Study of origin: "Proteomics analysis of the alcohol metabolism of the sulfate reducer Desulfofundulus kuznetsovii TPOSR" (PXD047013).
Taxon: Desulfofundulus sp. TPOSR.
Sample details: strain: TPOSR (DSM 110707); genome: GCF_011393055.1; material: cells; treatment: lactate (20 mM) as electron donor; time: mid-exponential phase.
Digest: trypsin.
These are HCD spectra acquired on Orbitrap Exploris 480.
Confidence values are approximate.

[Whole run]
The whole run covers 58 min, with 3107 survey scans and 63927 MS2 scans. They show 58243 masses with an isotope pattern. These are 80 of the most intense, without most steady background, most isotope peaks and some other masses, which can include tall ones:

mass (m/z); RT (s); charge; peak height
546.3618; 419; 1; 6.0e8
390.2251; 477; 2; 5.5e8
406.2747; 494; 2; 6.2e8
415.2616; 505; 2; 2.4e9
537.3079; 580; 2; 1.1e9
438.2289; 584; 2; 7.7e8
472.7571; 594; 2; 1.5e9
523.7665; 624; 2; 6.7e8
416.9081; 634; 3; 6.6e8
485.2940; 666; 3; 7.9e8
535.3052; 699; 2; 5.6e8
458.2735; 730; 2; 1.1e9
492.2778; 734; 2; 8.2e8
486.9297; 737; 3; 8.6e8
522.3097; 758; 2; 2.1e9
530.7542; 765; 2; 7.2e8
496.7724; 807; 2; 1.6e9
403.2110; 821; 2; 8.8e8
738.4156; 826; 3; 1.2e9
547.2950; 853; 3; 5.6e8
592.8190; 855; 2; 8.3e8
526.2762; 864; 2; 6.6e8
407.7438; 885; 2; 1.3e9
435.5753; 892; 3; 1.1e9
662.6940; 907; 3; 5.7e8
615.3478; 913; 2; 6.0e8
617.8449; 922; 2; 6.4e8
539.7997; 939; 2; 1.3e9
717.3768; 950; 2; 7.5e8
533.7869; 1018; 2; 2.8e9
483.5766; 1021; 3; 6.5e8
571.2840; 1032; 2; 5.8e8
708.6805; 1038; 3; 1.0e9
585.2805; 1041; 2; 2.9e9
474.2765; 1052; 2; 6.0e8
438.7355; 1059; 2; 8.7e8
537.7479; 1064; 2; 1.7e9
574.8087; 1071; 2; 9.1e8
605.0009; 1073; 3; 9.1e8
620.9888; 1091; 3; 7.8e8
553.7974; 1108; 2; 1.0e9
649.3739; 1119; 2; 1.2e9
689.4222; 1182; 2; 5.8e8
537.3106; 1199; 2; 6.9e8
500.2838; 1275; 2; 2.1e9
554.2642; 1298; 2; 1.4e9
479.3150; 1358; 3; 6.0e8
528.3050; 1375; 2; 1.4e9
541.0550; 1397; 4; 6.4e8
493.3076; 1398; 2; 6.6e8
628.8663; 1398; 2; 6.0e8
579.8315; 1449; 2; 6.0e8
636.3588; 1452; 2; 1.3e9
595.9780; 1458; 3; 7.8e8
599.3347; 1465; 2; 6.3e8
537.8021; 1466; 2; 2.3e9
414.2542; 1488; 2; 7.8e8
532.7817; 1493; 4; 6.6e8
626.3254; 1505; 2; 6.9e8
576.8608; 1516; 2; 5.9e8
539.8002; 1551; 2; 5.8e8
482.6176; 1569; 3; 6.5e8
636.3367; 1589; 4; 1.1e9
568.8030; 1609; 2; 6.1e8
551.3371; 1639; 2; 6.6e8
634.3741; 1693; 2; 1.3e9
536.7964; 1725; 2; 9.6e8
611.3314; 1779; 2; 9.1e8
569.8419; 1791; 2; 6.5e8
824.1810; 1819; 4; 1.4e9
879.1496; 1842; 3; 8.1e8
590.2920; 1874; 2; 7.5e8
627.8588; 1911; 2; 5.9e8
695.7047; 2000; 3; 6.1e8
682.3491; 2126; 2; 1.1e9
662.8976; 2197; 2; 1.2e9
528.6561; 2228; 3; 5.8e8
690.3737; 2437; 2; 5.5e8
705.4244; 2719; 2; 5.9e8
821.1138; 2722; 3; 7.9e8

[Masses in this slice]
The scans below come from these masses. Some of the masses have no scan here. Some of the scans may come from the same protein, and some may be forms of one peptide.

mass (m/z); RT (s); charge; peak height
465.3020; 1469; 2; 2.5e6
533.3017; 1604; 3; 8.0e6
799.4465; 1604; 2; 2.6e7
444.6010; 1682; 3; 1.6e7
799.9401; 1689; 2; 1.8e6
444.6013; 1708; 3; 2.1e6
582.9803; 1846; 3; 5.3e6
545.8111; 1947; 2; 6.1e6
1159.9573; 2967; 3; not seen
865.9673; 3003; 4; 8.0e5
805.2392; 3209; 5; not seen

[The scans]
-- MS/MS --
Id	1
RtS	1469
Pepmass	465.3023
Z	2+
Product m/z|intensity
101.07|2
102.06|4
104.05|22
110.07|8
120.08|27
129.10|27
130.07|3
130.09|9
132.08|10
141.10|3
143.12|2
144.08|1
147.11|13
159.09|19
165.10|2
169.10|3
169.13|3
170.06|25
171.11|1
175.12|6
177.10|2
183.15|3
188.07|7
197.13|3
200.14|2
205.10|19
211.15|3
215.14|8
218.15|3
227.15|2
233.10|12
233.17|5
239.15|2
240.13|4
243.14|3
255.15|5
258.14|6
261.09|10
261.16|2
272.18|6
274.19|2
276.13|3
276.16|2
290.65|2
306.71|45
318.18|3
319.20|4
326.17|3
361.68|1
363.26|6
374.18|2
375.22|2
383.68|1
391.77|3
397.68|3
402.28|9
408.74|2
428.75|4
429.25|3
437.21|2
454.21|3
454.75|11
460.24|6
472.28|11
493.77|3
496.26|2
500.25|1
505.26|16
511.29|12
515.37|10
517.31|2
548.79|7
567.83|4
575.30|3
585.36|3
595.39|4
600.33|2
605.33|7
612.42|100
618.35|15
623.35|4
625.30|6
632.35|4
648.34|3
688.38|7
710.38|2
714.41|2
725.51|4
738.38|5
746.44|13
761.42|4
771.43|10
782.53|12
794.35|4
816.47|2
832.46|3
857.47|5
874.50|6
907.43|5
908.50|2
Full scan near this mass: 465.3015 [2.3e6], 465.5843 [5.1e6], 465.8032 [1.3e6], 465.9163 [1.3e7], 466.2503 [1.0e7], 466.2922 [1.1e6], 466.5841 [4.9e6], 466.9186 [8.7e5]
Best match: FGLPLKVR
Conf.: 0.99
Protein: Argininosuccinate synthase (argG, A0A1M6J1U4, Desulfofundulus thermosubterraneus)
Labelled peaks: 175.12 is y1; 274.19 is y2; 402.28 is y3; 515.37 is y4; 612.42 is y5; 306.71 is y5^2; 725.51 is y6; 363.26 is y6^2; 782.53 is y7; 391.77 is y7^2; 205.10 is b2; 318.18 is b3; 595.39 is y5-NH3; 177.10 is a2; 120.08 is immonium F

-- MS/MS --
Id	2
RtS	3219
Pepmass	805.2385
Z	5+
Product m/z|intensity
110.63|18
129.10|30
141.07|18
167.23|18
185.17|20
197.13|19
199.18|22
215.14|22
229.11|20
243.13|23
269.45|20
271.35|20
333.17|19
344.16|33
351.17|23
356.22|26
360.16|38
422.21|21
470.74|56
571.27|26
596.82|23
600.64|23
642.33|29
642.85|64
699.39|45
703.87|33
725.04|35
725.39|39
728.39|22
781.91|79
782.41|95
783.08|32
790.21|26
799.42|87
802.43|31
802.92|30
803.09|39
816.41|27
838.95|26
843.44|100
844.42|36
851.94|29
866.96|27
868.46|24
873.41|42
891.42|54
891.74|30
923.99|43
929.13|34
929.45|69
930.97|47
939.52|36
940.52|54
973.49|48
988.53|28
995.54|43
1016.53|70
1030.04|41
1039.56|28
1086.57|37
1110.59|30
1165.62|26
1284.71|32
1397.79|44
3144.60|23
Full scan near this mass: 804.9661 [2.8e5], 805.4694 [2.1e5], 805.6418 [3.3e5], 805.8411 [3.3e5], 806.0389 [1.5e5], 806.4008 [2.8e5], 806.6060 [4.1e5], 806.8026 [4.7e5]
Best match: KVNGESLDPVALVEKLNALGGANGIGVVDMVENRLVGM[Oxidation]K
Conf.: 0.80
Other candidates: KVNGESLDPVALVEKLNALGGANGIGVVDM[Oxidation]VENRLVGMK [0.10]
Same sequence; the site is what is uncertain.
Protein: Argininosuccinate synthase (argG, A0A1M6J1U4, Desulfofundulus thermosubterraneus)
Labelled peaks (best match): 351.17 is y3; 596.82 is y10^2; 703.87 is y12^2; 781.91 is y14^2; 866.96 is y16^2; 923.99 is y17^2; 1016.53 is y20^2; 1165.62 is y23^2; 728.39 is b7; 843.44 is b8; 422.21 is b8^2; 470.74 is b9^2; 1039.56 is b10; 1110.59 is b11; 939.52 is b18^2; 783.08 is b24^3; 129.10 is y1-H2O; 360.16 is int(MVE); 782.41 is y14^2 13C

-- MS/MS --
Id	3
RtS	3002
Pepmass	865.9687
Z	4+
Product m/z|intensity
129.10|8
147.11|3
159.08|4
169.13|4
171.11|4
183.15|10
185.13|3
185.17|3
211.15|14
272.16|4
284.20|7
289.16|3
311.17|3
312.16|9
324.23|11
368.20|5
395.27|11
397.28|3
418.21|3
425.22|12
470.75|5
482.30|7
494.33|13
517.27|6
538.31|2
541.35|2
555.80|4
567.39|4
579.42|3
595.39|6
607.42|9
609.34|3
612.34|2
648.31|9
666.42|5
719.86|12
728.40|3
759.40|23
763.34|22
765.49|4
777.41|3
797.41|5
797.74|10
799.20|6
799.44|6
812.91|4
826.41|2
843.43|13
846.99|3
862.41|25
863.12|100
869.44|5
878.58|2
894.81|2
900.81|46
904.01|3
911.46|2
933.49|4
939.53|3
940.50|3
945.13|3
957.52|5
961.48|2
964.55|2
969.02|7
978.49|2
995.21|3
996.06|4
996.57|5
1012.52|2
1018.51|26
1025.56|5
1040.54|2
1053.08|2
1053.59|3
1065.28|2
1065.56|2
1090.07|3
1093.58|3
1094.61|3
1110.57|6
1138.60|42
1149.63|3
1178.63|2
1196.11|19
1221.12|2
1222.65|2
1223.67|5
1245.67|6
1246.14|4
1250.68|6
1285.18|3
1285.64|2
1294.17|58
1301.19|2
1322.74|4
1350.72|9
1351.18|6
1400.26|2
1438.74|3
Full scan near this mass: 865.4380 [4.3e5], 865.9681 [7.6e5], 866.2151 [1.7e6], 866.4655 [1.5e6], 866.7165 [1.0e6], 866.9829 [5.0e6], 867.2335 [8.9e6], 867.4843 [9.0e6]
Best match: KVNGESLDPVALVEKLNALGGAN[Ammonia-loss]GIGVVDMVENR
Conf.: 0.35
Protein: Argininosuccinate synthase (argG, A0A1M6J1U4, Desulfofundulus thermosubterraneus), if the peptide is right
Labelled peaks: 289.16 is y2; 418.21 is y3; 517.27 is y4; 648.31 is y5; 763.34 is y6; 862.41 is y7; 961.48 is y8; 1018.51 is y9; 1285.64 is y12; 1040.54 is y31^3; 728.40 is b7; 843.43 is b8; 470.75 is b9^2; 1110.57 is b11; 555.80 is b11^2; 1223.67 is b12; 612.34 is b12^2; 1322.74 is b13; 846.99 is b16^2; 904.01 is b17^2; 939.53 is b18^2; 996.06 is b19^2; 1053.08 is b21^2; 1250.68 is b26^2; 1301.19 is y26-NH3^2; 211.15 is b2-NH3; 284.20 is int(VAL); 312.16 is int(DPV); 1053.59 is b21^2 13C

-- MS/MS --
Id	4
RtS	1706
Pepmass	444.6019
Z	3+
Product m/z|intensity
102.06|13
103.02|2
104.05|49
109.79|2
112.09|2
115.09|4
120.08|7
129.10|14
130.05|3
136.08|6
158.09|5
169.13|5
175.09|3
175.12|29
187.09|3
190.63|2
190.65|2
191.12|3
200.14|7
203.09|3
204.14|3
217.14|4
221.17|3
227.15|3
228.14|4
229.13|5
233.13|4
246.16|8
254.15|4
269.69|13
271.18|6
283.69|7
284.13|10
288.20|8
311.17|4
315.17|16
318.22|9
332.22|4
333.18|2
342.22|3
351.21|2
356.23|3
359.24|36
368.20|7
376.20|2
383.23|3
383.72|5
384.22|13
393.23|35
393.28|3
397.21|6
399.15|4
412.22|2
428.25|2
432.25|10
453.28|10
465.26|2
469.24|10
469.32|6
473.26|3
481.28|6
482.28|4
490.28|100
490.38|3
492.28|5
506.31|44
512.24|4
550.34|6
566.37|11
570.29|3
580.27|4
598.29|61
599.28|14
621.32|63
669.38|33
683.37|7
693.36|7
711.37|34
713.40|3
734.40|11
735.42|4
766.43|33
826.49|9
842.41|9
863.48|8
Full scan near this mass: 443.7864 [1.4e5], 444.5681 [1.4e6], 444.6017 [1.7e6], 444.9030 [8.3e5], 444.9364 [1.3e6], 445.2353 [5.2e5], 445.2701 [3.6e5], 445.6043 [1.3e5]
Best match: IKNLPPYLFAR
Conf.: 0.99
Protein: a variant or close relative of LL-diaminopimelate aminotransferase (dapL, A0A1M6BR64, Desulfofundulus thermosubterraneus)
Labelled peaks: 175.12 is y1; 246.16 is y2; 393.23 is y3; 506.31 is y4; 669.38 is y5; 766.43 is y6; 383.72 is y6^2; 863.48 is y7; 432.25 is y7^2; 356.23 is b3; 469.32 is b4; 566.37 is b5; 283.69 is b5^2; 332.22 is b6^2; 826.49 is b7; 158.09 is y1-NH3; 229.13 is y2-NH3; 376.20 is y3-NH3; 453.28 is int(KNLP); 112.09 is immonium R-NH3; 120.08 is immonium F; 136.08 is immonium Y
Looks chimeric with: KADPGELMMALR (3+), giving 200.14 is b2; 288.20 is y2; 315.17 is b3; 359.24 is y3; 412.22 is b4; 469.24 is b5; 490.28 is y4; 598.29 is b6; 621.32 is y5; 711.37 is b7; 842.41 is b8

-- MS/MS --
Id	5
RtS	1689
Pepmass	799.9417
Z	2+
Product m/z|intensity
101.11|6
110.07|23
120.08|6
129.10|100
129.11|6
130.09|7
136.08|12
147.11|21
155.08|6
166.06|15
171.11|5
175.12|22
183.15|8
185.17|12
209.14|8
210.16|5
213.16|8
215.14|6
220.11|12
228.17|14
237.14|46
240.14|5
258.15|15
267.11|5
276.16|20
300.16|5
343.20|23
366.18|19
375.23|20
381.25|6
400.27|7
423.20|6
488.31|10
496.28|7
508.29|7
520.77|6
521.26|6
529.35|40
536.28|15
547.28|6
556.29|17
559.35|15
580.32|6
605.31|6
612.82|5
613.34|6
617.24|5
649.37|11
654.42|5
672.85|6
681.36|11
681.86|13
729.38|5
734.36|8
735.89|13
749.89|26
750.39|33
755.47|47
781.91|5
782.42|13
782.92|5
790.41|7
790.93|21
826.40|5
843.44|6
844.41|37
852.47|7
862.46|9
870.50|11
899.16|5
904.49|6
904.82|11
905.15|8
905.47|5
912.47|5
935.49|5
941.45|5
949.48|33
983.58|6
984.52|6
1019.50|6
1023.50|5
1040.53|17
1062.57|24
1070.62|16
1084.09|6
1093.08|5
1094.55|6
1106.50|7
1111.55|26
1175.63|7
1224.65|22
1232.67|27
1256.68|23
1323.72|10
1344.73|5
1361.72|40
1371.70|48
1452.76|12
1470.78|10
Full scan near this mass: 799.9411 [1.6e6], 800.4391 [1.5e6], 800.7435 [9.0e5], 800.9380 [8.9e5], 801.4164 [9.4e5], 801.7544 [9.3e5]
Best match: KVN[Deamidated]GESLDPVALVEK
Conf.: 0.99
Protein: Argininosuccinate synthase (argG, A0A1M6J1U4, Desulfofundulus thermosubterraneus)
Labelled peaks: 147.11 is y1; 276.16 is y2; 375.23 is y3; 488.31 is y4; 559.35 is y5; 755.47 is y7; 870.50 is y8; 983.58 is y9; 1070.62 is y10; 1256.68 is y12; 1371.70 is y13; 1470.78 is y14; 735.89 is y14^2; 228.17 is b2; 343.20 is b3; 729.38 is b7; 844.41 is b8; 941.45 is b9; 1040.53 is b10; 520.77 is b10^2; 1111.55 is b11; 556.29 is b11^2; 1224.65 is b12; 612.82 is b12^2; 1323.72 is b13; 1452.76 is b14; 129.10 is y1-H2O; 130.09 is y1-NH3; 258.15 is y2-H2O; 210.16 is b2-H2O; 826.40 is b8-H2O; 1023.50 is b10-NH3; 1094.55 is b11-NH3; 547.28 is b11-H2O^2; 101.11 is a1; 790.93 is parent-H2O^2; 171.11 is int(VA); 185.17 is int(LV-CO); 213.16 is int(LV); 381.25 is int(PVAL)

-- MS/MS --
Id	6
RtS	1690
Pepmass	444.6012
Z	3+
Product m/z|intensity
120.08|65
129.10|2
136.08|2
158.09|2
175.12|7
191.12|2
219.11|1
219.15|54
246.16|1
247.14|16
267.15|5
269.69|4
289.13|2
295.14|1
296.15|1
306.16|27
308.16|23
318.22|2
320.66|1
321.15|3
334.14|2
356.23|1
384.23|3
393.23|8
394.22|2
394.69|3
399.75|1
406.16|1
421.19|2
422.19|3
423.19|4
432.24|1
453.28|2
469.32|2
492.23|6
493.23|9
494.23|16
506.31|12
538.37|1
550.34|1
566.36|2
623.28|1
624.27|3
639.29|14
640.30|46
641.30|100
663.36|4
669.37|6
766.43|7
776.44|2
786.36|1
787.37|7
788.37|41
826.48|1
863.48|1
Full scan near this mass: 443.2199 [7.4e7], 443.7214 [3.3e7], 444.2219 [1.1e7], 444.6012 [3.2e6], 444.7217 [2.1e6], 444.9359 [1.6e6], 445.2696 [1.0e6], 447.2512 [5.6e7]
Same precursor as scan 4 and at about the same time. Shared peaks include scan 4's y1, y2, y3, y4, y5, y6, y7 and y7^2.
Best match: IKNLPPYLFAR
Conf.: 0.99
Protein: a variant or close relative of LL-diaminopimelate aminotransferase (dapL, A0A1M6BR64, Desulfofundulus thermosubterraneus)
Labelled peaks: 175.12 is y1; 246.16 is y2; 393.23 is y3; 506.31 is y4; 669.37 is y5; 766.43 is y6; 863.48 is y7; 432.24 is y7^2; 356.23 is b3; 469.32 is b4; 566.36 is b5; 826.48 is b7; 158.09 is y1-NH3; 538.37 is a5; 453.28 is int(KNLP); 120.08 is immonium F; 136.08 is immonium Y
Looks chimeric with: VFFADMR (2+), giving 247.14 is b2; 306.16 is y2; 421.19 is y3; 492.23 is y4; 639.29 is y5; 786.36 is y6

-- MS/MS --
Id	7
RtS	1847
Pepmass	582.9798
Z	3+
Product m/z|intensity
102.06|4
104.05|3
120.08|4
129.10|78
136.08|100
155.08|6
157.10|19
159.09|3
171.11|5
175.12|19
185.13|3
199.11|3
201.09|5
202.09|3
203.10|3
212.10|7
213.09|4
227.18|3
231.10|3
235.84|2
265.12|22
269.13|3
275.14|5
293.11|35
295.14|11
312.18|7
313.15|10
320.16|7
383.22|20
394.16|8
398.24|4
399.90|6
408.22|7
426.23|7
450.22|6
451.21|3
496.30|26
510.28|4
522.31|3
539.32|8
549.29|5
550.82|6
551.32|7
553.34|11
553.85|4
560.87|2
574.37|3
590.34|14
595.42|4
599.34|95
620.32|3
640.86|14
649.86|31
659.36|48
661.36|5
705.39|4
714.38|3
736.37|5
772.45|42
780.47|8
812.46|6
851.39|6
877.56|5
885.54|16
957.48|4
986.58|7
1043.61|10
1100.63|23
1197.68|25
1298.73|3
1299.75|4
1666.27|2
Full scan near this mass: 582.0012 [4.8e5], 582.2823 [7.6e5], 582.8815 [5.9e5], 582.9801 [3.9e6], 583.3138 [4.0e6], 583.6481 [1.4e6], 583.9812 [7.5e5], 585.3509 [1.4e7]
Best match: GVYETPGGTILYLAHR
Conf.: 0.99
Protein: Argininosuccinate synthase (argG, A0A1M6J1U4, Desulfofundulus thermosubterraneus)
Labelled peaks: 175.12 is y1; 312.18 is y2; 383.22 is y3; 496.30 is y4; 659.36 is y5; 772.45 is y6; 885.54 is y7; 986.58 is y8; 1043.61 is y9; 522.31 is y9^2; 1100.63 is y10; 550.82 is y10^2; 1197.68 is y11; 599.34 is y11^2; 1298.73 is y12; 649.86 is y12^2; 157.10 is b2; 320.16 is b3; 590.34 is y11-H2O^2; 640.86 is y12-H2O^2; 705.39 is y13-H2O^2; 957.48 is b10-H2O; 129.10 is a2; 155.08 is int(PG); 171.11 is int(TP-CO); 185.13 is int(LA); 199.11 is int(TP); 212.10 is int(PGG); 227.18 is int(IL); 265.12 is int(YE-CO); 293.11 is int(YE); 313.15 is int(TPGG); 394.16 is int(YET); 426.23 is int(PGGTI); 539.32 is int(PGGTIL); 102.06 is immonium E; 136.08 is immonium Y; 551.32 is y10^2 13C

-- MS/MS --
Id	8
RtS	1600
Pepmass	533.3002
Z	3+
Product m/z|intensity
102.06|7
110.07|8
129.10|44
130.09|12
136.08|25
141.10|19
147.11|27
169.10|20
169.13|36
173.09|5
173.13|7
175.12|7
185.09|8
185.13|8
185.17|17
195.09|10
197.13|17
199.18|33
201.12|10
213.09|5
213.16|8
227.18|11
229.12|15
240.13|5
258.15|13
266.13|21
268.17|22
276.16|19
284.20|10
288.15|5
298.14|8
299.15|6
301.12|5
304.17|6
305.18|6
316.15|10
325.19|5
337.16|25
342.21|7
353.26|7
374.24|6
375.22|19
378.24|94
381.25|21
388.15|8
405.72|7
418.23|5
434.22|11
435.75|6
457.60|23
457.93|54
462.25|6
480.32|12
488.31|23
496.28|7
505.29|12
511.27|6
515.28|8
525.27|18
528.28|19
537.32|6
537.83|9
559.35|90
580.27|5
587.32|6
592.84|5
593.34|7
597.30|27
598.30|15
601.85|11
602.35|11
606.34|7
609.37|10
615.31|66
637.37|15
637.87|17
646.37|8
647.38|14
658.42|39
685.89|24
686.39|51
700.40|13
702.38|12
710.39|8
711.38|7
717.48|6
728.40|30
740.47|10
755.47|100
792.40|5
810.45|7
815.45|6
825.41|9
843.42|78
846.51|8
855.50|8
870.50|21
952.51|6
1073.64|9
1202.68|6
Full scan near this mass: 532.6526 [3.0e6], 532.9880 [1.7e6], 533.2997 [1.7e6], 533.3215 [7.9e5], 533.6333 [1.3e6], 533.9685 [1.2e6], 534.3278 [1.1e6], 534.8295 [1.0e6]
Relative to scan 5, the neutral mass is about 0.99 Da lighter. Recurring here: that scan's y1, y2, y3, y4, y5, y7 and y8. Shifted by that mass: scan 5's b3 to 342.21, b7 to 728.40, b8 to 843.42.
Best match: KVNGESLDPVALVEK
Conf.: 0.99
Protein: Argininosuccinate synthase (argG, A0A1M6J1U4, Desulfofundulus thermosubterraneus)
Labelled peaks: 147.11 is y1; 276.16 is y2; 375.22 is y3; 488.31 is y4; 559.35 is y5; 658.42 is y6; 755.47 is y7; 378.24 is y7^2; 870.50 is y8; 435.75 is y8^2; 342.21 is b3; 528.28 is b5; 615.31 is b6; 728.40 is b7; 843.42 is b8; 129.10 is y1-H2O; 130.09 is y1-NH3; 258.15 is y2-H2O; 325.19 is b3-NH3; 597.30 is b6-H2O; 710.39 is b7-H2O; 825.41 is b8-H2O; 511.27 is b10-H2O^2; 587.32 is a6; 700.40 is a7; 169.13 is int(PV-CO); 173.13 is int(SL-CO); 185.09 is int(DP-CO); 185.13 is int(AL); 185.17 is int(LV-CO); 197.13 is int(PV); 201.12 is int(SL); 213.09 is int(DP); 213.16 is int(LV); 229.12 is int(LD); 268.17 is int(PVA); 284.20 is int(VAL); 298.14 is int(SLD-H2O); 301.12 is int(NGE); 316.15 is int(SLD); 381.25 is int(PVAL); 388.15 is int(NGES); 480.32 is int(PVALV); 102.06 is immonium E

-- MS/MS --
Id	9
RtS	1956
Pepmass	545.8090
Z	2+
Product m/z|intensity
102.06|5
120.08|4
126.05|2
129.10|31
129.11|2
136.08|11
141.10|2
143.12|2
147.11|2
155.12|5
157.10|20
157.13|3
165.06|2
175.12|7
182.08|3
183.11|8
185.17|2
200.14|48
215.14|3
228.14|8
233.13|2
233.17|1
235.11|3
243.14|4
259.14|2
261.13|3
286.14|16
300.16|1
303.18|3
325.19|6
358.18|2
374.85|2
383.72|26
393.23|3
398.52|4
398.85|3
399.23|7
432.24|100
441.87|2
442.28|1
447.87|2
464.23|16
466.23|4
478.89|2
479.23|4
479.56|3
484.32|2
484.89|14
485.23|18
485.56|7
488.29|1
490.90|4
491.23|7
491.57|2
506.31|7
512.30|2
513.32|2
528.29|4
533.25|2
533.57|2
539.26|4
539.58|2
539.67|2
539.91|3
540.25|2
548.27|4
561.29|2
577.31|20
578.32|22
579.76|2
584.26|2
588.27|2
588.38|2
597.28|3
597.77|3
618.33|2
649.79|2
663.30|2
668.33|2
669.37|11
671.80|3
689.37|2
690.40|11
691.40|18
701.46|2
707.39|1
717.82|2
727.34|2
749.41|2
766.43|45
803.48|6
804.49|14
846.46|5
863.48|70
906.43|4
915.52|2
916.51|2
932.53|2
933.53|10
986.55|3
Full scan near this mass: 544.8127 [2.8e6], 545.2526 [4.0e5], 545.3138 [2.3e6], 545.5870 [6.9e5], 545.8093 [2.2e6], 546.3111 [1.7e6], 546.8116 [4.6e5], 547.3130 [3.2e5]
Against scan 6, the neutral mass is about 241.18 Da lighter. Shared peaks include that scan's y1, y3, y4, y5, y6, y7 and y7^2. Moved by the same mass: scan 6's b4 to 228.14 (b2 here), b5 to 325.19 (b3 here).
Best match: NLPPYLFAR
Conf.: 0.98
Protein: LL-diaminopimelate aminotransferase (dapL, A0A1M6BR64, Desulfofundulus thermosubterraneus)
Labelled peaks: 175.12 is y1; 393.23 is y3; 506.31 is y4; 669.37 is y5; 766.43 is y6; 383.72 is y6^2; 863.48 is y7; 432.24 is y7^2; 228.14 is b2; 325.19 is b3; 749.41 is y6-NH3; 846.46 is y7-NH3; 200.14 is a2; 233.13 is int(PY-CO); 261.13 is int(PY); 358.18 is int(PPY); 618.33 is int(PPYLF); 689.37 is int(PPYLFA); 120.08 is immonium F; 129.11 is immonium R; 136.08 is immonium Y
Looks chimeric with: GVELIIGMTR (2+), giving 157.10 is b2; 286.14 is b3; 399.23 is b4; 464.23 is y4; 577.31 is y5; 690.40 is y6; 803.48 is y7; 932.53 is y8

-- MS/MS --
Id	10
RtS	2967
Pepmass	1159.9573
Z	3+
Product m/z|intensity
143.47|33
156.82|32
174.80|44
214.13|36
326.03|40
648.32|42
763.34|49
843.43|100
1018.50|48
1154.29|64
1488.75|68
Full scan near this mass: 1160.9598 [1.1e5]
Best match: KVNGESLDPVALVEKLNALGGANGIGVVDMVENR
Conf.: 0.60
Protein: Argininosuccinate synthase (argG, A0A1M6J1U4, Desulfofundulus thermosubterraneus), if the peptide is right
Labelled peaks: 648.32 is y5; 763.34 is y6; 1018.50 is y9; 843.43 is b8; 1154.29 is parent-NH3^3

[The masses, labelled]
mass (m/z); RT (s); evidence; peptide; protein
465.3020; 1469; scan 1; FGLPLKVR; argG
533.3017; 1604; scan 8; KVNGESLDPVALVEK; argG
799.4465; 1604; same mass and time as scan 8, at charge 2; KVNGESLDPVALVEK; argG
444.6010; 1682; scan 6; IKNLPPYLFAR; a variant or close relative of dapL
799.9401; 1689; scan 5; KVN[Deamidated]GESLDPVALVEK; argG
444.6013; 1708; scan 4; IKNLPPYLFAR; a variant or close relative of dapL
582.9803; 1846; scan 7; GVYETPGGTILYLAHR; argG
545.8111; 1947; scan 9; NLPPYLFAR; dapL
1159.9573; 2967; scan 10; KVNGESLDPVALVEKLNALGGANGIGVVDMVENR (uncertain); argG, if the peptide is right
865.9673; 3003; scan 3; KVNGESLDPVALVEKLNALGGAN[Ammonia-loss]GIGVVDMVENR (only a guess); argG, if the peptide is right
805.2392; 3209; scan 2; KVNGESLDPVALVEKLNALGGANGIGVVDMVENRLVGM[Oxidation]K (site uncertain); argG

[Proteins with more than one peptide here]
- Scans 1, 2, 5, 7 and 8: 4 peptides of Argininosuccinate synthase (argG, A0A1M6J1U4, Desulfofundulus thermosubterraneus). These scans cover residues 228-266, 269-284 and 384-391 of its 403 residues. Scans 3 and 10 may belong here too.
- Scans 4, 6 and 9: 2 peptides of LL-diaminopimelate aminotransferase (dapL, A0A1M6BR64, Desulfofundulus thermosubterraneus) or of its close relatives.